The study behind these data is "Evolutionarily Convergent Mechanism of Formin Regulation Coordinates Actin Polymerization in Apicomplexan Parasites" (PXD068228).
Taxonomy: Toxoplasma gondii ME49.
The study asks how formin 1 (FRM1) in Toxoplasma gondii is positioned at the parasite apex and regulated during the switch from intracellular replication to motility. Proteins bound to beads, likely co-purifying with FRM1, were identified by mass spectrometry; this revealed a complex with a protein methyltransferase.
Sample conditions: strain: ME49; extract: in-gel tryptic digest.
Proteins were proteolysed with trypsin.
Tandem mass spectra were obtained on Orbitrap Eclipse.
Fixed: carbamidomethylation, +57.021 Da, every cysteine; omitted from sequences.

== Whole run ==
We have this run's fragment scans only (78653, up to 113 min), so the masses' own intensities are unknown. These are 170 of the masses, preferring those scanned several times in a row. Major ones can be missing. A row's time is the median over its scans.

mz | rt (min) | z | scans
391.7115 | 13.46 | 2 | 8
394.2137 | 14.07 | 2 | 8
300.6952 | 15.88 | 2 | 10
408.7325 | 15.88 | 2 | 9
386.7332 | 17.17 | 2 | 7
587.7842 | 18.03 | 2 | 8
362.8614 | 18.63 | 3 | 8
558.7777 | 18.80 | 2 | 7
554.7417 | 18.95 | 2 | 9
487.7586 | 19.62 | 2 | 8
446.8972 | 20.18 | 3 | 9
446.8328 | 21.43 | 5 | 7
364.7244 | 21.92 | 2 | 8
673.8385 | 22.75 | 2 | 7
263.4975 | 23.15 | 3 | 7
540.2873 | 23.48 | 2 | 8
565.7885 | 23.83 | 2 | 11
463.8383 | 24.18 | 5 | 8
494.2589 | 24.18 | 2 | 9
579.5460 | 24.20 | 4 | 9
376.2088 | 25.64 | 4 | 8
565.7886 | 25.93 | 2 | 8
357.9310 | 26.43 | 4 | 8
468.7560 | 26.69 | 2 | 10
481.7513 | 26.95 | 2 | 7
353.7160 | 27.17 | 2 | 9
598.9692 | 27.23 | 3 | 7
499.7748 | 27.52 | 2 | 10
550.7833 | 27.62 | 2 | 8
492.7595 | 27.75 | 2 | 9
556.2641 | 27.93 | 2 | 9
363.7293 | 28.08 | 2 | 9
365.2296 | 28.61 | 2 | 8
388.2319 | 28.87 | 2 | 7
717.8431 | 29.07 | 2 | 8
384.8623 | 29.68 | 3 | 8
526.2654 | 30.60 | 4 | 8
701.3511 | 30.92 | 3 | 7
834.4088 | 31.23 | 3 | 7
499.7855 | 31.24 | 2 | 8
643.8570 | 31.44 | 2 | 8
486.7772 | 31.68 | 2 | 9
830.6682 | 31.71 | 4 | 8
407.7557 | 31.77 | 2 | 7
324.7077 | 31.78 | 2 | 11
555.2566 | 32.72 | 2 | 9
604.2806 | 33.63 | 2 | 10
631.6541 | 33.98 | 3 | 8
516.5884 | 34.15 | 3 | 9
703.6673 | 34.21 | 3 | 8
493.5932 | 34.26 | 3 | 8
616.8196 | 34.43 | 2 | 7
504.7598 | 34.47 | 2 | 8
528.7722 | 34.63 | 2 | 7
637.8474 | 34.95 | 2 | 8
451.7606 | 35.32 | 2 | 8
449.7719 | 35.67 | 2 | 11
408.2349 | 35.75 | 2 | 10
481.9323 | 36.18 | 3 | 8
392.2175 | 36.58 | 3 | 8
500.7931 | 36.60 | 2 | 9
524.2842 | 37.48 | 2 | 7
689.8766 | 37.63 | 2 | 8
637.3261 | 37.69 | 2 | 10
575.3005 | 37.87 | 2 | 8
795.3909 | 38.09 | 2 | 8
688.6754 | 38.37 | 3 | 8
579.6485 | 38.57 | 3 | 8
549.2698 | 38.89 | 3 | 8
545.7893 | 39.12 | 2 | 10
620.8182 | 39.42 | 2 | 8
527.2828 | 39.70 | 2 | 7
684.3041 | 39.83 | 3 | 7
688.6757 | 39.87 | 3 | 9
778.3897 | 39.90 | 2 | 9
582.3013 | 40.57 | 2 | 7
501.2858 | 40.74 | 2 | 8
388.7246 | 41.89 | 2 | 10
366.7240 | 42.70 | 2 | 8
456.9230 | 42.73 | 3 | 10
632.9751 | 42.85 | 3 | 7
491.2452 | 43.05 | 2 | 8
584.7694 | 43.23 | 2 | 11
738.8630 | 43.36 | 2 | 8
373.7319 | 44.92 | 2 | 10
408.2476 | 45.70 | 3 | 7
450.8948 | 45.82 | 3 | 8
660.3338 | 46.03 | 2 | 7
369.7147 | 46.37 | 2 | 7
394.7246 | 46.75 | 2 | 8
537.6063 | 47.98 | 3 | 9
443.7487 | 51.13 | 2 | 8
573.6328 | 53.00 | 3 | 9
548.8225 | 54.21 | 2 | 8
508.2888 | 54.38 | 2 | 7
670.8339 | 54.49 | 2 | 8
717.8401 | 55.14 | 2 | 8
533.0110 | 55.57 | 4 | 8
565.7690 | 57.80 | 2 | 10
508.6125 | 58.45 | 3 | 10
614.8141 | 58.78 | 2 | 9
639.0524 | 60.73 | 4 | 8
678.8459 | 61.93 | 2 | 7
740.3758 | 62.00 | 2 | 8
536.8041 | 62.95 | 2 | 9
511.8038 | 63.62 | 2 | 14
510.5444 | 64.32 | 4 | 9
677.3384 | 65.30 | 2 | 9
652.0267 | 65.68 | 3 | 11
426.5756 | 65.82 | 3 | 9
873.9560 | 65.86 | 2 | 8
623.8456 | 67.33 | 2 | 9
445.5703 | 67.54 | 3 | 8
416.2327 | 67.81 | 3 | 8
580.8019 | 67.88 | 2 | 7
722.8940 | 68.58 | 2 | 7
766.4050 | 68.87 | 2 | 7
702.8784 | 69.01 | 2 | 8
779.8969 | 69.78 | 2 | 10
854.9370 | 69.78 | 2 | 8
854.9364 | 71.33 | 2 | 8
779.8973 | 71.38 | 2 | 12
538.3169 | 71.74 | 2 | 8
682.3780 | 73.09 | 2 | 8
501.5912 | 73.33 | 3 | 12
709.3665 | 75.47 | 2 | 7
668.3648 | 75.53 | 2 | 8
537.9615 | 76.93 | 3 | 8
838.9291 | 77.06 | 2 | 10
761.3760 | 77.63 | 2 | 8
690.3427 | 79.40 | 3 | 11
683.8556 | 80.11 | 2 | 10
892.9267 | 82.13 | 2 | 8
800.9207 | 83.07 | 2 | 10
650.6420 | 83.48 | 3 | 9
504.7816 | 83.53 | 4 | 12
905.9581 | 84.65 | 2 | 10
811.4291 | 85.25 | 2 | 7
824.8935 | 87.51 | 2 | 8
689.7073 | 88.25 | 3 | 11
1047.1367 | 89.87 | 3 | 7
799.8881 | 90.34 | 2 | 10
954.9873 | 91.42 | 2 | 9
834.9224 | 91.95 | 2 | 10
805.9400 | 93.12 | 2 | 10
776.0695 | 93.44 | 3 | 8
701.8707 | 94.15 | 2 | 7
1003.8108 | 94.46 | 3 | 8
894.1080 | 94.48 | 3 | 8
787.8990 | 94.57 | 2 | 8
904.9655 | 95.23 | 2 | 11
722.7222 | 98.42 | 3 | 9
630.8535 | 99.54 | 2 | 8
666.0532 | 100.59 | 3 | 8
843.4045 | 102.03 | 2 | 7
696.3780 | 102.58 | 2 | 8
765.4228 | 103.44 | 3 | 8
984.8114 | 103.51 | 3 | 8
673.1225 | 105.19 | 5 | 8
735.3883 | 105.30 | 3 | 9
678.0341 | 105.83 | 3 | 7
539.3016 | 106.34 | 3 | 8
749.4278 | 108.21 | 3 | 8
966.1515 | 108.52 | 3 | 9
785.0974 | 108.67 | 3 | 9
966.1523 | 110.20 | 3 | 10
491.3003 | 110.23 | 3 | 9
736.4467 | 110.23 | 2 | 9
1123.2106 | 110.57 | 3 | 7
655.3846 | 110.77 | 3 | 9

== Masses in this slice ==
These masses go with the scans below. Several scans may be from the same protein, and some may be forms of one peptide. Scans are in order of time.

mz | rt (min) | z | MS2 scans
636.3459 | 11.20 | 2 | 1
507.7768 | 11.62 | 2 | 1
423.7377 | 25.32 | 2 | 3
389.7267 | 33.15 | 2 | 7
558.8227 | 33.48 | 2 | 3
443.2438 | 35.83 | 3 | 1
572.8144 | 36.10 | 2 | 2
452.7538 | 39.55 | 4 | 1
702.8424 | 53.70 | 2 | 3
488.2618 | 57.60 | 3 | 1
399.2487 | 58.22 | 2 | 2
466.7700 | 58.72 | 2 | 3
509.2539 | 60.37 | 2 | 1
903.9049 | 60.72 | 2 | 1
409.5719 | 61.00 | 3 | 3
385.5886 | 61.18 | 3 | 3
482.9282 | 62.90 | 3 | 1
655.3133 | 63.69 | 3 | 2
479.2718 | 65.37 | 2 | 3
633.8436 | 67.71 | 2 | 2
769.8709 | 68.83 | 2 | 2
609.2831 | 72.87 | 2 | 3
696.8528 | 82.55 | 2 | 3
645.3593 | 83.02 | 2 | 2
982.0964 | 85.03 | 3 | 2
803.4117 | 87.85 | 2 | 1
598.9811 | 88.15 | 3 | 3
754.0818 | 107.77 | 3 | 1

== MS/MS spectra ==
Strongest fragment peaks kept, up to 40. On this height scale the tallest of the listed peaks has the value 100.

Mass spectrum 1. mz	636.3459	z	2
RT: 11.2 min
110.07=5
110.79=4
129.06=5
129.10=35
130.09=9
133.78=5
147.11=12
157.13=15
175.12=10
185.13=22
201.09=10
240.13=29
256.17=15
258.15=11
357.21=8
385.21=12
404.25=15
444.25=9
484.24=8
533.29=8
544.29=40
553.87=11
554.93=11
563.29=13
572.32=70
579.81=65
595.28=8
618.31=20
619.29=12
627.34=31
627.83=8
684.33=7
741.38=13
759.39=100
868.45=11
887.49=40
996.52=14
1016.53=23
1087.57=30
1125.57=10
Likeliest peptide: LAAEKPEEKEK
Assignment confidence: firm
Close rivals: none close
Protein: AMP-binding enzyme domain-containing protein (TGME49_310080, A0A125YRV0)
Ion assignments: y1 = 147.11 | y3 = 404.25 | y4 = 533.29 | y6 = 759.39 | y7 = 887.49 | y7^2 = 444.25 | y8 = 1016.53 | y9 = 1087.57 | y9^2 = 544.29 | y10^2 = 579.81 | b2 = 185.13 | b3 = 256.17 | b4 = 385.21 | b8 = 868.45 | b9 = 996.52 | b10 = 1125.57 | b10^2 = 563.29 | y1-H2O = 129.10 | y1-NH3 = 130.09 | y2-H2O = 258.15 | y6-H2O = 741.38 | a2 = 157.13 | a4 = 357.21 | precursor-H2O^2 = 627.34 | precursor-NH3^2 = 627.83 | int(AE) = 201.09 | int(EKPE) = 484.24

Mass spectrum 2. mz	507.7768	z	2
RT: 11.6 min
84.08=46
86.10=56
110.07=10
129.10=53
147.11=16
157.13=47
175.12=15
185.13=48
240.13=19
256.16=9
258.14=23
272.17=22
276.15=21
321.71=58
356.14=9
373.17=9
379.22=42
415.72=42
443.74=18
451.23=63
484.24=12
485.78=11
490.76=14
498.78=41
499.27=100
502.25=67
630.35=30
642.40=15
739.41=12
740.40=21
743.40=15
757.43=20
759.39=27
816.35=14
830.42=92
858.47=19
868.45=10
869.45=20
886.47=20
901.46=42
Against scan 1, this peptide measures about 257.14 Da lighter. Recurring here: scan 1's b2, b3 and y1. Shifted by that mass: that scan's y4 to 276.15 (y2 here), y6 to 502.25 (y4 here), y7 to 630.35 (y5 here), y8 to 759.39 (y6 here), y9 to 830.42 (y7 here).
Likeliest peptide: LAAEKPEEK
Assignment confidence: firm
Close rivals: none close
Protein: AMP-binding enzyme domain-containing protein (TGME49_310080, A0A125YRV0)
Ion assignments: y1 = 147.11 | y2 = 276.15 | y4 = 502.25 | y5 = 630.35 | y6 = 759.39 | y7 = 830.42 | y7^2 = 415.72 | y8 = 901.46 | y8^2 = 451.23 | b2 = 185.13 | b3 = 256.16 | b7 = 739.41 | y1-H2O = 129.10 | y2-H2O = 258.14 | y4-H2O = 484.24 | a2 = 157.13 | int(PEE) = 356.14 | immonium K-NH3 = 84.08 | immonium L/I = 86.10
Looks chimeric with: KEDLTRPR [z=2] - y1 = 175.12 | y2 = 272.17 | b3 = 373.17 | y5 = 642.40 | b6 = 743.40 | y6 = 757.43 | y7 = 886.47

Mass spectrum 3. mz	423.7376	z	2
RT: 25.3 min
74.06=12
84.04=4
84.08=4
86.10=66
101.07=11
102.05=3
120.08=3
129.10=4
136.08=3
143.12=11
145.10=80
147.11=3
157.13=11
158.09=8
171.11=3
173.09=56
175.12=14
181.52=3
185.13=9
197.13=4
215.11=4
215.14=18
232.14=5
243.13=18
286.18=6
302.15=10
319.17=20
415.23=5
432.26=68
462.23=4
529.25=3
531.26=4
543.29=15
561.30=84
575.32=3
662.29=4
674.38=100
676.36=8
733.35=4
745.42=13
Likeliest peptide: TALELSGR
Assignment confidence: firm
Close rivals: none close
Protein: FHA domain-containing protein (TGME49_267600, S8EYV9)
Ion assignments: y1 = 175.12 | y2 = 232.14 | y3 = 319.17 | y4 = 432.26 | y5 = 561.30 | y6 = 674.38 | y7 = 745.42 | b2 = 173.09 | b3 = 286.18 | y1-NH3 = 158.09 | y2-NH3 = 215.11 | y3-NH3 = 302.15 | y5-H2O = 543.29 | a1 = 74.06 | a2 = 145.10 | precursor-NH3^2 = 415.23 | int(AL-CO) = 157.13 | int(AL) = 185.13 | int(LE-CO) = 215.14 | int(LE) = 243.13 | immonium E-H2O = 84.04 | immonium L/I = 86.10 | immonium E = 102.05

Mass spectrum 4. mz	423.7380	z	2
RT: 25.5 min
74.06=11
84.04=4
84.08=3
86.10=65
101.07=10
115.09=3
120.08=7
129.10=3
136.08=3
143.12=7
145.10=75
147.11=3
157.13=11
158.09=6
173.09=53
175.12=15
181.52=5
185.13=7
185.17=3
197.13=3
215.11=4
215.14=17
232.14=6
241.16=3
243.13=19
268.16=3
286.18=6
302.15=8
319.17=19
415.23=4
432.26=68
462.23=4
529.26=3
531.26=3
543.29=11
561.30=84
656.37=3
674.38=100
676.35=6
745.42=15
The same precursor as scan 3 and at about the same time. Shared peaks include that scan's b3, y1, y2, y3, y4, y5, y6 and y7.
Likeliest peptide: TALELSGR
Assignment confidence: firm
Close rivals: none close
Protein: FHA domain-containing protein (TGME49_267600, S8EYV9)
Ion assignments: y1 = 175.12 | y2 = 232.14 | y3 = 319.17 | y4 = 432.26 | y5 = 561.30 | y6 = 674.38 | y7 = 745.42 | b2 = 173.09 | b3 = 286.18 | y1-NH3 = 158.09 | y2-NH3 = 215.11 | y3-NH3 = 302.15 | y5-H2O = 543.29 | y6-H2O = 656.37 | b3-H2O = 268.16 | a1 = 74.06 | a2 = 145.10 | precursor-NH3^2 = 415.23 | int(AL-CO) = 157.13 | int(AL) = 185.13 | int(LE-CO) = 215.14 | int(LE) = 243.13 | immonium E-H2O = 84.04 | immonium L/I = 86.10

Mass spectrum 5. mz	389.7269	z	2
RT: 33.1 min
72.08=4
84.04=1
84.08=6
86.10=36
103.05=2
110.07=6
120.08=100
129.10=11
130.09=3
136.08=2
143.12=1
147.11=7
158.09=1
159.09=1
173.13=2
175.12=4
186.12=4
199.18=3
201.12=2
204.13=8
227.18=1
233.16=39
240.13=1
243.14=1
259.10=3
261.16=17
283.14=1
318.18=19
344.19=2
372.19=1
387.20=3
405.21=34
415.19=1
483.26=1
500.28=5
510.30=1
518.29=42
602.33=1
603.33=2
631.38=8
Likeliest peptide: FLLSGGGK
Assignment confidence: firm
Close rivals: none close
Protein: AMP-binding enzyme domain-containing protein (TGME49_310080, A0A125YRV0)
Ion assignments: y1 = 147.11 | y2 = 204.13 | y4 = 318.18 | y5 = 405.21 | y7 = 631.38 | b2 = 261.16 | b5 = 518.29 | y1-H2O = 129.10 | y1-NH3 = 130.09 | y2-H2O = 186.12 | y3-H2O = 243.14 | y5-H2O = 387.20 | b5-H2O = 500.28 | a2 = 233.16 | int(LS-CO) = 173.13 | int(LL-CO) = 199.18 | int(LS) = 201.12 | int(LL) = 227.18 | int(SGGG) = 259.10 | immonium K-NH3 = 84.08 | immonium L/I = 86.10 | immonium F = 120.08

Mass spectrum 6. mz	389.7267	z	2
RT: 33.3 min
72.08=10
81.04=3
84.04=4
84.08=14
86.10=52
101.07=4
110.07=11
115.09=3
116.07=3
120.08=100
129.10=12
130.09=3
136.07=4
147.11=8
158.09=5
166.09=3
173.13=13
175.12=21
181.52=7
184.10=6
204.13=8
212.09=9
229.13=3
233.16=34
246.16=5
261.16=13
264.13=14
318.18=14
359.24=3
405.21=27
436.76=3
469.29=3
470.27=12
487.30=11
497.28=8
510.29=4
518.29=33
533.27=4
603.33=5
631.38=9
Same precursor as scan 5 and at about the same time. Shared peaks include scan 5's b2, b5, y1, y2, y4, y5 and y7.
Likeliest peptide: FLLSGGGK
Assignment confidence: firm
Close rivals: none close
Protein: AMP-binding enzyme domain-containing protein (TGME49_310080, A0A125YRV0)
Ion assignments: y1 = 147.11 | y2 = 204.13 | y4 = 318.18 | y5 = 405.21 | y7 = 631.38 | b2 = 261.16 | b5 = 518.29 | y1-H2O = 129.10 | y1-NH3 = 130.09 | a2 = 233.16 | immonium K-NH3 = 84.08 | immonium L/I = 86.10 | immonium F = 120.08

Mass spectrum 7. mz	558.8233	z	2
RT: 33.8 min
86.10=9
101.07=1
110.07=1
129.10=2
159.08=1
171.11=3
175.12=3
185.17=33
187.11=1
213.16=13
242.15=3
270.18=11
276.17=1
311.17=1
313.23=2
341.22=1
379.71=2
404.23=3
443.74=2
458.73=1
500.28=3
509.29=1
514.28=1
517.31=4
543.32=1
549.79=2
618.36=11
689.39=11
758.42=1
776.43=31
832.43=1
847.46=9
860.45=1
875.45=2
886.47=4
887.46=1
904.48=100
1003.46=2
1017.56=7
Likeliest peptide: VLGASATLQTR
Assignment confidence: firm
Close rivals: none close
Protein: AMP-binding enzyme domain-containing protein (TGME49_310080, A0A125YRV0)
Ion assignments: y1 = 175.12 | y2 = 276.17 | y3 = 404.23 | y4 = 517.31 | y5 = 618.36 | y6 = 689.39 | y7 = 776.43 | y8 = 847.46 | y9 = 904.48 | y10 = 1017.56 | y10^2 = 509.29 | b2 = 213.16 | b3 = 270.18 | b4 = 341.22 | y4-NH3 = 500.28 | y7-H2O = 758.42 | y7-H2O^2 = 379.71 | y9-H2O = 886.47 | y9-NH3 = 887.46 | y9-H2O^2 = 443.74 | a2 = 185.17 | a4 = 313.23 | int(AS) = 159.08 | int(LG) = 171.11 | int(LQ) = 242.15 | immonium L/I = 86.10 | immonium Q = 101.07

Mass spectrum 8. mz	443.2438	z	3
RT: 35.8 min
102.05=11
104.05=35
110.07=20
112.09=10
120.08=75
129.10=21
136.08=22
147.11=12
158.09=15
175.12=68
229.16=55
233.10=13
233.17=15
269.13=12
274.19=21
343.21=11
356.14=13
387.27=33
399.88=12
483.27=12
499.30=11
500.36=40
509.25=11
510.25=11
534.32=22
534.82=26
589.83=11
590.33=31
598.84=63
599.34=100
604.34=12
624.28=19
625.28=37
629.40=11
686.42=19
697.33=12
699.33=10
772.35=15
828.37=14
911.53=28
Likeliest peptide: MERPQGELLVR
Assignment confidence: firm
Close rivals: none close
Protein: AMP-binding enzyme domain-containing protein (TGME49_310080, A0A125YRV0)
Ion assignments: y1 = 175.12 | y2 = 274.19 | y3 = 387.27 | y4 = 500.36 | y5 = 629.40 | y6 = 686.42 | y8 = 911.53 | y9^2 = 534.32 | y10^2 = 598.84 | b6 = 699.33 | b7 = 828.37 | y1-NH3 = 158.09 | y10-H2O^2 = 589.83 | y10-NH3^2 = 590.33 | b5-NH3 = 625.28 | a2 = 233.10 | immonium E = 102.05 | immonium M = 104.05 | immonium R-NH3 = 112.09 | y9^2 isotope = 534.82

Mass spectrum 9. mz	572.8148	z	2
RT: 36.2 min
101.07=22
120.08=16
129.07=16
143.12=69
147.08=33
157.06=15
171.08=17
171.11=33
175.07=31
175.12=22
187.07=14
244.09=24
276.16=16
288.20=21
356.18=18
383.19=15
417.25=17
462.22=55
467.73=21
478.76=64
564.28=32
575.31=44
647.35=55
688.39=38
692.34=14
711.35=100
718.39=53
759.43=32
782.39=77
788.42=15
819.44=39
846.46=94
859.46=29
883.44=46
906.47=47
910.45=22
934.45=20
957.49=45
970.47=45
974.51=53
Likeliest peptide: AVQSALLGEEK
Assignment confidence: firm
Close rivals: none close
Protein: FHA domain-containing protein (TGME49_267600, S8EYV9)
Ion assignments: y2 = 276.16 | y4 = 462.22 | y5 = 575.31 | y6 = 688.39 | y7 = 759.43 | y8 = 846.46 | y9 = 974.51 | b2 = 171.11 | y9-NH3 = 957.49 | y9-H2O^2 = 478.76 | a2 = 143.12 | immonium Q = 101.07

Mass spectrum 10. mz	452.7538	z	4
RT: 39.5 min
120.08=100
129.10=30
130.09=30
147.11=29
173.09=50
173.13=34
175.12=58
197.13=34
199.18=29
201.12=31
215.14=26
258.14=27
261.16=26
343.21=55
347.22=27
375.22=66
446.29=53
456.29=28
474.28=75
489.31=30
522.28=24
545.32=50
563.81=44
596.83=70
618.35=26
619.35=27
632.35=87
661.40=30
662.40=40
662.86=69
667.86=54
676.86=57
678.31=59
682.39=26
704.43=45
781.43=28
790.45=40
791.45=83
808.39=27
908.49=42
Likeliest peptide: RAFVAAAGRPEPELPAR
Assignment confidence: firm
Close rivals: none close
Protein: AMP-binding enzyme domain-containing protein (TGME49_310080, A0A125YRV0)
Ion assignments: y1 = 175.12 | y3 = 343.21 | y4 = 456.29 | y6 = 682.39 | y8 = 908.49 | y11^2 = 596.83 | y12^2 = 632.35 | y13^2 = 667.86 | b3 = 375.22 | b4 = 474.28 | b5 = 545.32 | b11^2 = 563.81 | b13^2 = 676.86 | a3 = 347.22 | a4 = 446.29 | immonium F = 120.08

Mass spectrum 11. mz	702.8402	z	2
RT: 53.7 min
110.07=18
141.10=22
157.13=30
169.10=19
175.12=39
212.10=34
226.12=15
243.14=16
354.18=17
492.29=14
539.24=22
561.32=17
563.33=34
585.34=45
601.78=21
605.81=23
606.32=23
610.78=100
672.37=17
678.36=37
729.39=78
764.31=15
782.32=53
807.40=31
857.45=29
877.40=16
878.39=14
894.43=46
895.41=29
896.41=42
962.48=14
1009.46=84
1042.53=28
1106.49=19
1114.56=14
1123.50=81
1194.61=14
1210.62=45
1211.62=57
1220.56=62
Likeliest peptide: AIPNDSEDAFAVR
Assignment confidence: firm
Close rivals: none close
Protein: FHA domain-containing protein (TGME49_267600, S8EYV9)
Ion assignments: y1 = 175.12 | y4 = 492.29 | y5 = 563.33 | y6 = 678.36 | y7 = 807.40 | y8 = 894.43 | y9 = 1009.46 | y10 = 1123.50 | y11 = 1220.56 | y11^2 = 610.78 | y8-NH3 = 877.40 | y10-NH3 = 1106.49 | y11-H2O^2 = 601.78 | a2 = 157.13 | int(PN) = 212.10
Looks chimeric with: HSWGANELPAGQQGSPLAER [z=3] - b5 = 539.24 | y5 = 585.34 | y6 = 672.37 | y7 = 729.39 | b7 = 782.32 | y8 = 857.45 | b8 = 895.41 | y10 = 1042.53 | y12 = 1210.62

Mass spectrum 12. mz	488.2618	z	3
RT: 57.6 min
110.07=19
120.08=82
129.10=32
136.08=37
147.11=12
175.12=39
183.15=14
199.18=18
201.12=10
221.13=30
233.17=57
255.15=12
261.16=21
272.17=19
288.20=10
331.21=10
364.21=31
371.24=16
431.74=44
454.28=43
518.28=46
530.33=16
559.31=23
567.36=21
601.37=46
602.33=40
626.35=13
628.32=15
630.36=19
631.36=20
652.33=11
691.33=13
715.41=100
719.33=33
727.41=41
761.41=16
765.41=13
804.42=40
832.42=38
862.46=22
Likeliest peptide: FARPSCLIM[+15.9949]VPR
Assignment confidence: firm
Close rivals: none close
Protein: AMP-binding enzyme domain-containing protein (TGME49_310080, A0A125YRV0)
Ion assignments: y1 = 175.12 | y2 = 272.17 | y3 = 371.24 | y4 = 518.28 | y5 = 631.36 | b6 = 719.33 | b7 = 832.42 | y2-NH3 = 255.15 | y4-CH4SO = 454.28 | y5-CH4SO = 567.36 | y6-NH3 = 727.41 | y6-NH3^2 = 364.21 | a6 = 691.33 | a7 = 804.42 | immonium F = 120.08

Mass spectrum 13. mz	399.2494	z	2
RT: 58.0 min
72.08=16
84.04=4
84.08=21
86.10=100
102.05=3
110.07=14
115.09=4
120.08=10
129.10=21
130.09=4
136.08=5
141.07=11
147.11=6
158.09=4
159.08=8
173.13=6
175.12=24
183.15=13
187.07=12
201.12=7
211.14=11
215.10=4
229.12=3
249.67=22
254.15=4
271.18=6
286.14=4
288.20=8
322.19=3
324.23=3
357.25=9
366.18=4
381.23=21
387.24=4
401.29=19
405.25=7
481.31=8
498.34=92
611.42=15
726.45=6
Likeliest peptide: ADLPLLR
Assignment confidence: firm
Close rivals: none close
Protein: AMP-binding enzyme domain-containing protein (TGME49_310080, A0A125YRV0)
Ion assignments: y1 = 175.12 | y2 = 288.20 | y3 = 401.29 | y4 = 498.34 | y4^2 = 249.67 | y5 = 611.42 | y6 = 726.45 | b2 = 187.07 | y1-NH3 = 158.09 | y2-NH3 = 271.18 | y4-NH3 = 481.31 | a2 = 159.08 | int(LP-CO) = 183.15 | int(DL-CO) = 201.12 | int(LP) = 211.14 | int(DL) = 229.12 | int(LPL) = 324.23 | immonium L/I = 86.10

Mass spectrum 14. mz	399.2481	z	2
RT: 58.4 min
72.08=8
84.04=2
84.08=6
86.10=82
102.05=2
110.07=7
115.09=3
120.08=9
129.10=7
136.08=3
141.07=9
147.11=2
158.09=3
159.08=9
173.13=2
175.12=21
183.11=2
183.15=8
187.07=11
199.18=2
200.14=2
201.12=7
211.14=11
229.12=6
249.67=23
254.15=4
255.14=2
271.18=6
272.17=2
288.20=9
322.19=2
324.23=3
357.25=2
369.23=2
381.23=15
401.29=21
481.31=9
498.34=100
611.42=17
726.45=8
Same precursor as scan 13 and at about the same time. The peaks in common include scan 13's b2, y1, y2, y3, y4, y4^2, y5 and y6.
Likeliest peptide: ADLPLLR
Assignment confidence: firm
Close rivals: none close
Protein: AMP-binding enzyme domain-containing protein (TGME49_310080, A0A125YRV0)
Ion assignments: y1 = 175.12 | y2 = 288.20 | y3 = 401.29 | y4 = 498.34 | y4^2 = 249.67 | y5 = 611.42 | y6 = 726.45 | b2 = 187.07 | y1-NH3 = 158.09 | y2-NH3 = 271.18 | y4-NH3 = 481.31 | a2 = 159.08 | int(LP-CO) = 183.15 | int(DL-CO) = 201.12 | int(LP) = 211.14 | int(DL) = 229.12 | int(LPL) = 324.23 | immonium L/I = 86.10

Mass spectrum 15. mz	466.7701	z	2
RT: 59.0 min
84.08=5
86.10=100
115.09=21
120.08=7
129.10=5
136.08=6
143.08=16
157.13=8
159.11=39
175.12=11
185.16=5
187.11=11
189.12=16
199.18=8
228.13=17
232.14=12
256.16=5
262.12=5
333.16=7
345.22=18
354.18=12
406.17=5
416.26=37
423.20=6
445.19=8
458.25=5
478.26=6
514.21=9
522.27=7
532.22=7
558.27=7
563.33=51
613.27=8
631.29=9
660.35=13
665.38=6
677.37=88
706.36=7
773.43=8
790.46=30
Likeliest peptide: AALNFAIGR
Assignment confidence: firm
Close rivals: none close
Protein: AMP-binding enzyme domain-containing protein (TGME49_310080, A0A125YRV0)
Ion assignments: y1 = 175.12 | y2 = 232.14 | y3 = 345.22 | y4 = 416.26 | y5 = 563.33 | y6 = 677.37 | y7 = 790.46 | b2 = 143.08 | b3 = 256.16 | y6-NH3 = 660.35 | y7-NH3 = 773.43 | a2 = 115.09 | precursor-NH3^2 = 458.25 | int(LN) = 228.13 | int(NF) = 262.12 | int(NFA) = 333.16 | immonium L/I = 86.10 | immonium F = 120.08

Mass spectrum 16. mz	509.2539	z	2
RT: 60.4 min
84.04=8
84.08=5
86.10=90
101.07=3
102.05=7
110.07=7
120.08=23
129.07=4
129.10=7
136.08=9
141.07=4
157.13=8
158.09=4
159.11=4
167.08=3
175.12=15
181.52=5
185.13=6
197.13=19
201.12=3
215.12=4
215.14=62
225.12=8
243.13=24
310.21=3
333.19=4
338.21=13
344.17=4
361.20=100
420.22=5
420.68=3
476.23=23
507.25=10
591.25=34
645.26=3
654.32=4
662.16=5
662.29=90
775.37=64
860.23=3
Likeliest peptide: ELLADDWR
Assignment confidence: firm
Close rivals: none close
Protein: AMP-binding enzyme domain-containing protein (TGME49_310080, A0A125YRV0)
Ion assignments: y1 = 175.12 | y2 = 361.20 | y3 = 476.23 | y4 = 591.25 | y5 = 662.29 | y6 = 775.37 | b2 = 243.13 | y1-NH3 = 158.09 | y2-NH3 = 344.17 | y5-NH3 = 645.26 | b2-H2O = 225.12 | b3-H2O = 338.21 | a1 = 102.05 | a2 = 215.14 | int(LA-CO) = 157.13 | int(LA) = 185.13 | immonium E-H2O = 84.04 | immonium L/I = 86.10

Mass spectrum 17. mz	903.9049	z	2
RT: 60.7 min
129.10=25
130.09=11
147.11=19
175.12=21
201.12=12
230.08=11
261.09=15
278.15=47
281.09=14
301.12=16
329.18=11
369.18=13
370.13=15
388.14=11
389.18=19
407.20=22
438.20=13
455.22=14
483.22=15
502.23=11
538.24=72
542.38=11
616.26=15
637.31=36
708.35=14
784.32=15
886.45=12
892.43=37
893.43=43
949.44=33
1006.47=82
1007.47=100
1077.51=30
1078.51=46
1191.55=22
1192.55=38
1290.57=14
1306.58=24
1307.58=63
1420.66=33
Likeliest peptide: AGDGSLDNAGGPSAVMEMK
Assignment confidence: firm
Close rivals: none close
Protein: AMP-binding enzyme domain-containing protein (TGME49_310080, A0A125YRV0)
Ion assignments: y1 = 147.11 | y2 = 278.15 | y3 = 407.20 | y4 = 538.24 | y5 = 637.31 | y6 = 708.35 | y8 = 892.43 | y9 = 949.44 | y10 = 1006.47 | y11 = 1077.51 | y12 = 1191.55 | y13 = 1306.58 | b4 = 301.12 | b5 = 388.14 | b7 = 616.26 | y1-H2O = 129.10 | y1-NH3 = 130.09 | y3-H2O = 389.18 | b5-H2O = 370.13 | b6-H2O = 483.22 | b9-NH3 = 784.32 | int(SL) = 201.12 | int(DN) = 230.08 | int(ME) = 261.09 | y10 isotope = 1007.47

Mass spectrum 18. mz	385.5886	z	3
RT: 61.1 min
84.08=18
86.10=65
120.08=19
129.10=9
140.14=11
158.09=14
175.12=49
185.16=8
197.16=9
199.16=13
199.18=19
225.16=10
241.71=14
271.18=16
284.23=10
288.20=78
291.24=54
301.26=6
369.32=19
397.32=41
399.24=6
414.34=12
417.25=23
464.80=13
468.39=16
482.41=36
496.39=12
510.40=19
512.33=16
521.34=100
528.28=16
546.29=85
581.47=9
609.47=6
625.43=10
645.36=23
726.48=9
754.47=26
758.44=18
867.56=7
Likeliest peptide: LLK[+42.0470]LVEELR
Assignment confidence: good
Close rivals: none close
Protein: AMP-binding enzyme domain-containing protein (TGME49_310080, A0A125YRV0)
Ion assignments: y1 = 175.12 | y2 = 288.20 | y3 = 417.25 | y4 = 546.29 | y5 = 645.36 | y6 = 758.44 | y7^2 = 464.80 | y8^2 = 521.34 | b3 = 397.32 | b3^2 = 199.16 | b4 = 510.40 | b5 = 609.47 | b7 = 867.56 | y1-NH3 = 158.09 | y2-NH3 = 271.18 | y3-H2O = 399.24 | y4-H2O = 528.28 | y8-H2O^2 = 512.33 | a2 = 199.18 | a3 = 369.32 | a4 = 482.41 | a5 = 581.47 | int(LK[+42.0470]) = 284.23 | int(LK[+42.0470]LV) = 496.39 | immonium L/I = 86.10

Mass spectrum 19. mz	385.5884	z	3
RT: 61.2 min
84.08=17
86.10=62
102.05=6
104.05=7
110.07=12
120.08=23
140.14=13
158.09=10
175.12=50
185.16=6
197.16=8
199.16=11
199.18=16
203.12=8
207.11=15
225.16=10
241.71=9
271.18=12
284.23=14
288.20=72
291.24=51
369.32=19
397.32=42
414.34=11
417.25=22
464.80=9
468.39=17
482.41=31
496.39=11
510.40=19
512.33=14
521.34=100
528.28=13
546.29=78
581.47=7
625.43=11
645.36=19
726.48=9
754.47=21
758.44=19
Same precursor as scan 18 and at about the same time. Shared peaks include scan 18's y1, y2, y3, y4, y5, y6, y7^2 and y8^2.
Likeliest peptide: LLK[+42.0470]LVEELR
Assignment confidence: good
Close rivals: none close
Protein: AMP-binding enzyme domain-containing protein (TGME49_310080, A0A125YRV0)
Ion assignments: y1 = 175.12 | y2 = 288.20 | y3 = 417.25 | y4 = 546.29 | y5 = 645.36 | y6 = 758.44 | y7^2 = 464.80 | y8^2 = 521.34 | b3 = 397.32 | b3^2 = 199.16 | b4 = 510.40 | y1-NH3 = 158.09 | y2-NH3 = 271.18 | y4-H2O = 528.28 | y8-H2O^2 = 512.33 | a2 = 199.18 | a3 = 369.32 | a4 = 482.41 | int(LK[+42.0470]) = 284.23 | int(LK[+42.0470]LV) = 496.39 | immonium L/I = 86.10 | immonium E = 102.05

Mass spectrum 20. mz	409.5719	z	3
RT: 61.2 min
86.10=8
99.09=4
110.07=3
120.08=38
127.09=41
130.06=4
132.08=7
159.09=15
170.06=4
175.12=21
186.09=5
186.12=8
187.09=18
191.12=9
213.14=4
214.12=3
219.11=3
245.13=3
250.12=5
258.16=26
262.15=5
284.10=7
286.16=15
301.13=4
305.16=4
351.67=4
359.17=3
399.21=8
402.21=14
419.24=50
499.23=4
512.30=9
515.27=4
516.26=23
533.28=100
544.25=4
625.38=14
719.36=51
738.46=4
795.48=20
Likeliest peptide: FANVGILLHSR
Assignment confidence: firm
Close rivals: none close
Protein: AMP-binding enzyme domain-containing protein (TGME49_310080, A0A125YRV0)
Ion assignments: y1 = 175.12 | y2 = 262.15 | y3 = 399.21 | y4 = 512.30 | y5 = 625.38 | y6 = 738.46 | y7 = 795.48 | b2 = 219.11 | y2-NH3 = 245.13 | a2 = 191.12 | a3 = 305.16 | immonium L/I = 86.10 | immonium H = 110.07 | immonium F = 120.08

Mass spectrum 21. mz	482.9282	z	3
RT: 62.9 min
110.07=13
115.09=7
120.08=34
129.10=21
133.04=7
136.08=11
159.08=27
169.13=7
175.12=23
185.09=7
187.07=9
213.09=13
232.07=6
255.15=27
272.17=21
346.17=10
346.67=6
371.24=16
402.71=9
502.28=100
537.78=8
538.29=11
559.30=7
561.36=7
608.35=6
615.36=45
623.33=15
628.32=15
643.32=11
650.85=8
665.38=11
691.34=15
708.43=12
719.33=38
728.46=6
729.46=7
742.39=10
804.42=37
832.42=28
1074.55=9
Compared with scan 12, the neutral mass is about 16.00 Da lighter. Shared peaks include that scan's b6, b7, y1, y2 and y3. Shifted by that mass: that scan's y4 to 502.28, y5 to 615.36.
Likeliest peptide: FARPSCLIMVPR
Assignment confidence: firm
Close rivals: none close
Protein: AMP-binding enzyme domain-containing protein (TGME49_310080, A0A125YRV0)
Ion assignments: y1 = 175.12 | y2 = 272.17 | y3 = 371.24 | y4 = 502.28 | y5 = 615.36 | b5 = 559.30 | b6 = 719.33 | b7 = 832.42 | y2-NH3 = 255.15 | b11-NH3^2 = 628.32 | a6 = 691.34 | a7 = 804.42 | int(PS) = 185.09 | immonium F = 120.08 | immonium C(cam) = 133.04

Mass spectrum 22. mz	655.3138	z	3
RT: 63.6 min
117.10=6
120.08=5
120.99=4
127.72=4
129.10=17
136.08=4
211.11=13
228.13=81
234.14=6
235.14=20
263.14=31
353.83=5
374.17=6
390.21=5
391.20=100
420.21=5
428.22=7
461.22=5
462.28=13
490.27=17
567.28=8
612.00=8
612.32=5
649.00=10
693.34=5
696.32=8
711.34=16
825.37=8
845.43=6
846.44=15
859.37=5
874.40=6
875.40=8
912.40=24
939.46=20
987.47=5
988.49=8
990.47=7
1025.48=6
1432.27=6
Likeliest peptide: SLHTGTNLDLSEEFADSK
Assignment confidence: good
Close rivals: none close
Protein: FHA domain-containing protein (TGME49_267600, S8EYV9)
Ion assignments: y2 = 234.14 | y4 = 420.21 | y5 = 567.28 | y6 = 696.32 | y7 = 825.37 | y8 = 912.40 | y9 = 1025.48 | b7 = 711.34 | b9 = 939.46 | y1-H2O = 129.10 | immonium F = 120.08

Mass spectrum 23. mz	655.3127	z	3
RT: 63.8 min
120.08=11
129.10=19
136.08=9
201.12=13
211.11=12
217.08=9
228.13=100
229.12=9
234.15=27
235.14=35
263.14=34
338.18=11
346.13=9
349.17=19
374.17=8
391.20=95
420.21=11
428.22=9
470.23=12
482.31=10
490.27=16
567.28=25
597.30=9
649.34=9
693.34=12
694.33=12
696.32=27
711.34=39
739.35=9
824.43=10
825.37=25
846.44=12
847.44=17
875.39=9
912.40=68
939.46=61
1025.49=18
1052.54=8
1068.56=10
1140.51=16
Same precursor as scan 22 and at about the same time. Shared peaks include that scan's b9, y2, y4, y5, y6, y7, y8 and y9.
Likeliest peptide: SLHTGTNLDLSEEFADSK
Assignment confidence: firm
Close rivals: none close
Protein: FHA domain-containing protein (TGME49_267600, S8EYV9)
Ion assignments: y2 = 234.15 | y3 = 349.17 | y4 = 420.21 | y5 = 567.28 | y6 = 696.32 | y7 = 825.37 | y8 = 912.40 | y9 = 1025.49 | y10 = 1140.51 | b2 = 201.12 | b3 = 338.18 | b6 = 597.30 | b7 = 711.34 | b8 = 824.43 | b9 = 939.46 | b9^2 = 470.23 | b10 = 1052.54 | y1-H2O = 129.10 | b7-H2O = 693.34 | int(SE) = 217.08 | int(NL) = 228.13 | int(LD) = 229.12 | int(SEE) = 346.13 | int(TGTN) = 374.17 | immonium F = 120.08

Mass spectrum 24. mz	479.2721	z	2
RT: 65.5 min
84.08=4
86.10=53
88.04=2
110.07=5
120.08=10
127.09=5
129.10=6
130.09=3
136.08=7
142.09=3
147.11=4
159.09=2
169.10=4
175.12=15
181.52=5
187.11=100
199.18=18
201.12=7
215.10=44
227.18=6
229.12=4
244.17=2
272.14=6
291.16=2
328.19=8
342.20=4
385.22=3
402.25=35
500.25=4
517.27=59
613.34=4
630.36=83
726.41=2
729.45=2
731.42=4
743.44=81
Likeliest peptide: DVLLDLNR
Assignment confidence: firm
Close rivals: none close
Protein: AMP-binding enzyme domain-containing protein (TGME49_310080, A0A125YRV0)
Ion assignments: y1 = 175.12 | y3 = 402.25 | y4 = 517.27 | y5 = 630.36 | y6 = 743.44 | b2 = 215.10 | b3 = 328.19 | y2-NH3 = 272.14 | y3-NH3 = 385.22 | y4-NH3 = 500.25 | y6-NH3 = 726.41 | a1 = 88.04 | a2 = 187.11 | int(LL-CO) = 199.18 | int(LD-CO) = 201.12 | int(LL) = 227.18 | int(LD) = 229.12 | int(LLD) = 342.20 | immonium L/I = 86.10

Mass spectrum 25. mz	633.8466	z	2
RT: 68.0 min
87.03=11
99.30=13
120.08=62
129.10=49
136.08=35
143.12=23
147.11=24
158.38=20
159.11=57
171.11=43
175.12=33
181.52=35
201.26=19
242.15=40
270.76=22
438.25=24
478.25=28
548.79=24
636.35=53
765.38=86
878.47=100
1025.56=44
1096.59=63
Likeliest peptide: GIAFIEFADRK
Assignment confidence: firm
Close rivals: none close
Protein: FHA domain-containing protein (TGME49_267600, S8EYV9)
Ion assignments: y1 = 147.11 | y5 = 636.35 | y6 = 765.38 | y7 = 878.47 | y9^2 = 548.79 | b2 = 171.11 | b3 = 242.15 | y1-H2O = 129.10 | a2 = 143.12 | immonium F = 120.08

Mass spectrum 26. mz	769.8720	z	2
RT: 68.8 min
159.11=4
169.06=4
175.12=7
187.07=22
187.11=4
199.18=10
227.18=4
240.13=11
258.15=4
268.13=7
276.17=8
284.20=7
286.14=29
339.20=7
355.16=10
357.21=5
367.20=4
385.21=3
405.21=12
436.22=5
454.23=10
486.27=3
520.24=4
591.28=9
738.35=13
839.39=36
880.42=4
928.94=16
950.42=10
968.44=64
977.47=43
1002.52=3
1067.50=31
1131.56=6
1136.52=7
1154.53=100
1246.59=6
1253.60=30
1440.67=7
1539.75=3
Likeliest peptide: EGVVSVETFADETR
Assignment confidence: firm
Close rivals: none close
Protein: AMP-binding enzyme domain-containing protein (TGME49_310080, A0A125YRV0)
Ion assignments: y1 = 175.12 | y2 = 276.17 | y3 = 405.21 | y4 = 520.24 | y5 = 591.28 | y6 = 738.35 | y7 = 839.39 | y8 = 968.44 | y9 = 1067.50 | y10 = 1154.53 | y11 = 1253.60 | b2 = 187.07 | b3 = 286.14 | b4 = 385.21 | y8-H2O = 950.42 | y10-H2O = 1136.52 | b2-H2O = 169.06 | b3-H2O = 268.13 | b4-H2O = 367.20 | b5-H2O = 454.23 | a3 = 258.15 | a4 = 357.21 | int(VS-CO) = 159.11 | int(VS) = 187.11
Looks chimeric with: LIGAPPGYVGHDEGGQLTEEIR [z=3] - b2 = 227.18 | b3 = 284.20 | y9 = 1002.52 | y10 = 1131.56 | y11 = 1246.59 | y13 = 1440.67

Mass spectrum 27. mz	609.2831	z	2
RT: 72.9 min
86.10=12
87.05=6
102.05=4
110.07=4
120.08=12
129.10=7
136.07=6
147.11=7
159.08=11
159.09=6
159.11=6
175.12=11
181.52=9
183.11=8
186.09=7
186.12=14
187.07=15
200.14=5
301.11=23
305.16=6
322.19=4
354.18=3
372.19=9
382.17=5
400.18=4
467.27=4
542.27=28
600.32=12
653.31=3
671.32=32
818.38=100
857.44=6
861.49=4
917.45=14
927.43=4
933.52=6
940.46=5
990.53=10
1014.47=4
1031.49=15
Likeliest peptide: GENVFEGYFR
Assignment confidence: firm
Close rivals: none close
Protein: AMP-binding enzyme domain-containing protein (TGME49_310080, A0A125YRV0)
Ion assignments: y1 = 175.12 | y2 = 322.19 | y4 = 542.27 | y5 = 671.32 | y6 = 818.38 | y7 = 917.45 | y8 = 1031.49 | b2 = 187.07 | b3 = 301.11 | b4 = 400.18 | y2-NH3 = 305.16 | y5-H2O = 653.31 | y8-NH3 = 1014.47 | b4-H2O = 382.17 | a2 = 159.08 | a4 = 372.19 | immonium N = 87.05 | immonium E = 102.05 | immonium F = 120.08 | immonium Y = 136.07

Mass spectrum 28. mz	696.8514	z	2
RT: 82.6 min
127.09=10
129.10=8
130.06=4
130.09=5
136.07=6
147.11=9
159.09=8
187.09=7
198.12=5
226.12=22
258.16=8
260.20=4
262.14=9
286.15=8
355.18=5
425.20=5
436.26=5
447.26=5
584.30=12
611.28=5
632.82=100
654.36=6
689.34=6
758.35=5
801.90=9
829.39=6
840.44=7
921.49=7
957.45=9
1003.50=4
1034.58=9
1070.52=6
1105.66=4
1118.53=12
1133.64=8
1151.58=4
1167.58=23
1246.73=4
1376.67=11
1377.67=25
Likeliest peptide: GAPPLQAFWYDK
Assignment confidence: firm
Close rivals: none close
Protein: AMP-binding enzyme domain-containing protein (TGME49_310080, A0A125YRV0)
Ion assignments: y1 = 147.11 | y2 = 262.14 | y3 = 425.20 | y4 = 611.28 | y5 = 758.35 | y6 = 829.39 | y7 = 957.45 | y8 = 1070.52 | y9 = 1167.58 | y9^2 = 584.30 | y10^2 = 632.82 | b3 = 226.12 | b5 = 436.26 | y1-H2O = 129.10 | y1-NH3 = 130.09 | a3 = 198.12 | int(PPLQAF) = 654.36 | immonium Y = 136.07 | immonium W = 159.09

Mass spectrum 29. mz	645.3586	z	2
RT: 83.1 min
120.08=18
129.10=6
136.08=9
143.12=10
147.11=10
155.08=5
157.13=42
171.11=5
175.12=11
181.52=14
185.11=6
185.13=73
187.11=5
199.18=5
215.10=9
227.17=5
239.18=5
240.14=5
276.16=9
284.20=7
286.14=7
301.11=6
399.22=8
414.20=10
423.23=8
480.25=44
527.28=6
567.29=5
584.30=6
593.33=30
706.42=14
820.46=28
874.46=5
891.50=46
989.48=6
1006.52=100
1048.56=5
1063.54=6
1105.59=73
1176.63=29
Likeliest peptide: LAVDANLLGFEK
Assignment confidence: firm
Close rivals: none close
Protein: AMP-binding enzyme domain-containing protein (TGME49_310080, A0A125YRV0)
Ion assignments: y1 = 147.11 | y2 = 276.16 | y3 = 423.23 | y4 = 480.25 | y5 = 593.33 | y6 = 706.42 | y7 = 820.46 | y8 = 891.50 | y9 = 1006.52 | y10 = 1105.59 | y11 = 1176.63 | b2 = 185.13 | b3 = 284.20 | b4 = 399.22 | b6 = 584.30 | y1-H2O = 129.10 | b6-NH3 = 567.29 | a2 = 157.13 | int(AV-CO) = 143.12 | int(AV) = 171.11 | int(VD-CO) = 187.11 | int(LL-CO) = 199.18 | int(VD) = 215.10 | int(LL) = 227.17 | int(AVD) = 286.14 | int(DAN) = 301.11 | int(DANL) = 414.20 | immonium F = 120.08

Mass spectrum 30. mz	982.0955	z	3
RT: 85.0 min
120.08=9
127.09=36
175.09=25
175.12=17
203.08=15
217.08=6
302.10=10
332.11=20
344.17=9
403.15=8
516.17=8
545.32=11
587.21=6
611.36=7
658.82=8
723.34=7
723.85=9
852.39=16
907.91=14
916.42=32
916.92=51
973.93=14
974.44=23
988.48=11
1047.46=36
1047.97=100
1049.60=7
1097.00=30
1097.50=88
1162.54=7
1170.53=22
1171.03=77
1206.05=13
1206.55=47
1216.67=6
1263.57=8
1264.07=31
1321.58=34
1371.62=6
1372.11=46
Likeliest peptide: AMTDDAFVFDEQEEGRDQGEEAIWR
Assignment confidence: firm
Close rivals: none close
Protein: AMP-binding enzyme domain-containing protein (TGME49_310080, A0A125YRV0)
Ion assignments: y1 = 175.12 | y4 = 545.32 | y8 = 988.48 | y11^2 = 658.82 | y12^2 = 723.34 | y15^2 = 916.42 | y16^2 = 973.93 | y17^2 = 1047.46 | y18^2 = 1097.00 | y19^2 = 1170.53 | y20^2 = 1206.05 | y21^2 = 1263.57 | b2 = 203.08 | y2-NH3 = 344.17 | y15-NH3^2 = 907.91 | b5-H2O = 516.17 | b6-H2O = 587.21 | a2 = 175.09 | int(DDA) = 302.10 | int(TDD) = 332.11 | int(TDDA) = 403.15 | immonium F = 120.08 | y12^2 isotope = 723.85 | y15^2 isotope = 916.92 | y16^2 isotope = 974.44

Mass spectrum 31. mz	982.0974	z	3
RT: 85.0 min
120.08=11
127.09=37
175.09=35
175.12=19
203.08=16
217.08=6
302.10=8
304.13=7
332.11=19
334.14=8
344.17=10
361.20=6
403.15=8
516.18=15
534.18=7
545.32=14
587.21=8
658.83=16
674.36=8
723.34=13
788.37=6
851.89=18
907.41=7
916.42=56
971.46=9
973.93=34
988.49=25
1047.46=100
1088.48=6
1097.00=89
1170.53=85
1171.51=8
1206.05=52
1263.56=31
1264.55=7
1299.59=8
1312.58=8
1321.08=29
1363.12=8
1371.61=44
The same precursor as scan 30 and at about the same time. The peaks in common include that scan's y12^2, y15^2, y16^2, y17^2, y18^2, y19^2, y20^2 and y21^2.
Likeliest peptide: AMTDDAFVFDEQEEGRDQGEEAIWR
Assignment confidence: firm
Close rivals: none close
Protein: AMP-binding enzyme domain-containing protein (TGME49_310080, A0A125YRV0)
Ion assignments: y1 = 175.12 | y2 = 361.20 | y4 = 545.32 | y5 = 674.36 | y8 = 988.49 | y11^2 = 658.83 | y12^2 = 723.34 | y14^2 = 851.89 | y15^2 = 916.42 | y16^2 = 973.93 | y17^2 = 1047.46 | y18^2 = 1097.00 | y19^2 = 1170.53 | y20^2 = 1206.05 | y21^2 = 1263.56 | y22^2 = 1321.08 | y23^2 = 1371.61 | b2 = 203.08 | b3 = 304.13 | b5 = 534.18 | y2-NH3 = 344.17 | y8-NH3 = 971.46 | y15-H2O^2 = 907.41 | y18-NH3^2 = 1088.48 | y22-NH3^2 = 1312.58 | b5-H2O = 516.18 | b6-H2O = 587.21 | a2 = 175.09 | int(TD) = 217.08 | int(DDA) = 302.10 | int(TDD) = 332.11 | int(DAF) = 334.14 | int(TDDA) = 403.15 | immonium F = 120.08

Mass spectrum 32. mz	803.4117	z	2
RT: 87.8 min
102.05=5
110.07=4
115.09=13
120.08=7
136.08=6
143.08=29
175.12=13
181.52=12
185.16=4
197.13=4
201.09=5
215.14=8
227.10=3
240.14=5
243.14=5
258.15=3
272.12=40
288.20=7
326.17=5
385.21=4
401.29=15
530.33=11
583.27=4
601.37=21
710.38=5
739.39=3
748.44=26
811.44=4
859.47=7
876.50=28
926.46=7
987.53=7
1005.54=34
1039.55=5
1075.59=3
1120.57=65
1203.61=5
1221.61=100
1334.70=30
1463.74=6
Likeliest peptide: AAELTDEQFAELLR
Assignment confidence: firm
Close rivals: none close
Protein: AMP-binding enzyme domain-containing protein (TGME49_310080, A0A125YRV0)
Ion assignments: y1 = 175.12 | y2 = 288.20 | y3 = 401.29 | y4 = 530.33 | y5 = 601.37 | y6 = 748.44 | y7 = 876.50 | y8 = 1005.54 | y9 = 1120.57 | y10 = 1221.61 | y11 = 1334.70 | y12 = 1463.74 | b2 = 143.08 | b3 = 272.12 | b4 = 385.21 | y7-NH3 = 859.47 | y8-H2O = 987.53 | y10-H2O = 1203.61 | b6-H2O = 583.27 | a2 = 115.09 | int(LT-H2O) = 197.13 | int(AE) = 201.09 | int(LT) = 215.14 | int(EL) = 243.14 | immonium E = 102.05 | immonium F = 120.08
Looks chimeric with: ASVLVAVHPSNMYLDTSFSTLR [z=3] - b3 = 258.15 | y6 = 710.38 | y8 = 926.46 | y9 = 1039.55 | b11 = 1075.59

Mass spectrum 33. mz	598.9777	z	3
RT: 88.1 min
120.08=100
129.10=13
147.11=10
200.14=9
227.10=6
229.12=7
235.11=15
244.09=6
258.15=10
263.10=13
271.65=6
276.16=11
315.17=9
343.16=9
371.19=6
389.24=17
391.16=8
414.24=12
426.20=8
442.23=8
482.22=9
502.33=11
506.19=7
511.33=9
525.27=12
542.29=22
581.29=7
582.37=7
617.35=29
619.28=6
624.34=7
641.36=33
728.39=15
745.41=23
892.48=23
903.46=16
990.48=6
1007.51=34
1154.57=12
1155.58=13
Likeliest peptide: AKDVQVFDFQDILEK
Assignment confidence: good
Close rivals: none close
Protein: AMP-binding enzyme domain-containing protein (TGME49_310080, A0A125YRV0)
Ion assignments: y1 = 147.11 | y2 = 276.16 | y3 = 389.24 | y4 = 502.33 | y5 = 617.35 | y6 = 745.41 | y7 = 892.48 | y8 = 1007.51 | y9 = 1154.57 | b2 = 200.14 | b3 = 315.17 | b4 = 414.24 | b5 = 542.29 | b5^2 = 271.65 | b6 = 641.36 | b8 = 903.46 | y1-H2O = 129.10 | y2-H2O = 258.15 | y6-NH3 = 728.39 | y8-NH3 = 990.48 | b5-NH3 = 525.27 | b6-NH3 = 624.34 | int(DI) = 229.12 | int(FD-CO) = 235.11 | int(QD) = 244.09 | int(FD) = 263.10 | int(DVQ) = 343.16 | int(DFQ) = 391.16 | int(DVQV) = 442.23 | int(DFQD) = 506.19 | immonium F = 120.08 | y9 isotope = 1155.58

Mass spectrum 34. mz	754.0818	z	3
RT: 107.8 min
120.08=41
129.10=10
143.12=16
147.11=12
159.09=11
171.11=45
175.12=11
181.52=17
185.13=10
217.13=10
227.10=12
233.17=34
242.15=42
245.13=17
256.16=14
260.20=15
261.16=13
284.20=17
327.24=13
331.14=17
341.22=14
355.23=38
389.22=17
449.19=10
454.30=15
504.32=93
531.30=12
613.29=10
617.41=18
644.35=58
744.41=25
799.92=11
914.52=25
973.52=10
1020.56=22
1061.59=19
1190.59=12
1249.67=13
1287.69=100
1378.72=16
Likeliest peptide: VAALVLDSIETQM[+15.9949]QQLPFLK
Assignment confidence: firm
Close rivals: none close
Protein: AMP-binding enzyme domain-containing protein (TGME49_310080, A0A125YRV0)
Ion assignments: y1 = 147.11 | y2 = 260.20 | y4 = 504.32 | y5 = 617.41 | y8 = 1020.56 | y10 = 1249.67 | y11 = 1378.72 | b2 = 171.11 | b3 = 242.15 | b4 = 355.23 | b5 = 454.30 | y1-H2O = 129.10 | a2 = 143.12 | a4 = 327.24 | int(AL) = 185.13 | int(PF-CO) = 217.13 | int(FL-CO) = 233.17 | int(PF) = 245.13 | int(AAL) = 256.16 | int(FL) = 261.16 | int(ALV) = 284.20 | immonium F = 120.08

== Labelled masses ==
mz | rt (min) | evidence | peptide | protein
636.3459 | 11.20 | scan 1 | LAAEKPEEKEK | AMP-binding enzyme domain-containing protein (A0A125YRV0)
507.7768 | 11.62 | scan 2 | LAAEKPEEK | AMP-binding enzyme domain-containing protein (A0A125YRV0)
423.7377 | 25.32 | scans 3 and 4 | TALELSGR | FHA domain-containing protein (S8EYV9)
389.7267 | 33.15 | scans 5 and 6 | FLLSGGGK | AMP-binding enzyme domain-containing protein (A0A125YRV0)
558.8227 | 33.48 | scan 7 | VLGASATLQTR | AMP-binding enzyme domain-containing protein (A0A125YRV0)
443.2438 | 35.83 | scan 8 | MERPQGELLVR | AMP-binding enzyme domain-containing protein (A0A125YRV0)
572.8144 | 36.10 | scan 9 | AVQSALLGEEK | FHA domain-containing protein (S8EYV9)
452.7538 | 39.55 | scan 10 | RAFVAAAGRPEPELPAR | AMP-binding enzyme domain-containing protein (A0A125YRV0)
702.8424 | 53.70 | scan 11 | AIPNDSEDAFAVR | FHA domain-containing protein (S8EYV9)
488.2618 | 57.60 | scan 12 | FARPSCLIM[+15.9949]VPR | AMP-binding enzyme domain-containing protein (A0A125YRV0)
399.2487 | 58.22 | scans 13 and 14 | ADLPLLR | AMP-binding enzyme domain-containing protein (A0A125YRV0)
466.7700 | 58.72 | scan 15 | AALNFAIGR | AMP-binding enzyme domain-containing protein (A0A125YRV0)
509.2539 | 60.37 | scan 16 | ELLADDWR | AMP-binding enzyme domain-containing protein (A0A125YRV0)
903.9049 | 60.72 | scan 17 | AGDGSLDNAGGPSAVMEMK | AMP-binding enzyme domain-containing protein (A0A125YRV0)
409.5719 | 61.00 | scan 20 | FANVGILLHSR | AMP-binding enzyme domain-containing protein (A0A125YRV0)
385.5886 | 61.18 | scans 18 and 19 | LLK[+42.0470]LVEELR | AMP-binding enzyme domain-containing protein (A0A125YRV0)
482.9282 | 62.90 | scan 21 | FARPSCLIMVPR | AMP-binding enzyme domain-containing protein (A0A125YRV0)
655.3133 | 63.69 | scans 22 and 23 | SLHTGTNLDLSEEFADSK | FHA domain-containing protein (S8EYV9)
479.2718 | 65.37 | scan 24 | DVLLDLNR | AMP-binding enzyme domain-containing protein (A0A125YRV0)
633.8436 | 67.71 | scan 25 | GIAFIEFADRK | FHA domain-containing protein (S8EYV9)
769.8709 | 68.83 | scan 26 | EGVVSVETFADETR | AMP-binding enzyme domain-containing protein (A0A125YRV0)
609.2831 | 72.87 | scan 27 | GENVFEGYFR | AMP-binding enzyme domain-containing protein (A0A125YRV0)
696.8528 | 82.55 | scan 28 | GAPPLQAFWYDK | AMP-binding enzyme domain-containing protein (A0A125YRV0)
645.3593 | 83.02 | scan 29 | LAVDANLLGFEK | AMP-binding enzyme domain-containing protein (A0A125YRV0)
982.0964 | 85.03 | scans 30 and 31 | AMTDDAFVFDEQEEGRDQGEEAIWR | AMP-binding enzyme domain-containing protein (A0A125YRV0)
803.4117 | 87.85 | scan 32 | AAELTDEQFAELLR | AMP-binding enzyme domain-containing protein (A0A125YRV0)
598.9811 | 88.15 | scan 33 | AKDVQVFDFQDILEK | AMP-binding enzyme domain-containing protein (A0A125YRV0)
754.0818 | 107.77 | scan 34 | VAALVLDSIETQM[+15.9949]QQLPFLK | AMP-binding enzyme domain-containing protein (A0A125YRV0)

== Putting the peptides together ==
- Scans 1, 2, 5, 6, 7, 8, 10, 12, 13, 14, 15, 16, 17, 18, 19, 20, 21, 24, 26, 27, 28, 29, 30, 31, 32, 33 and 34: 22 peptides of AMP-binding enzyme domain-containing protein (TGME49_310080, A0A125YRV0). These scans cover residues 128-141, 146-156, 213-219, 233-267, 363-402, 404-412, 418-434, 461-483, 493-500, 536-554, 566-586, 589-613, 702-715 and 722-741 of its 789 residues.
- Scans 3, 4, 9, 11, 22, 23 and 25: 5 peptides of FHA domain-containing protein (TGME49_267600, S8EYV9). These scans cover residues 339-362, 366-373, 393-403 and 423-440 of its 719 residues.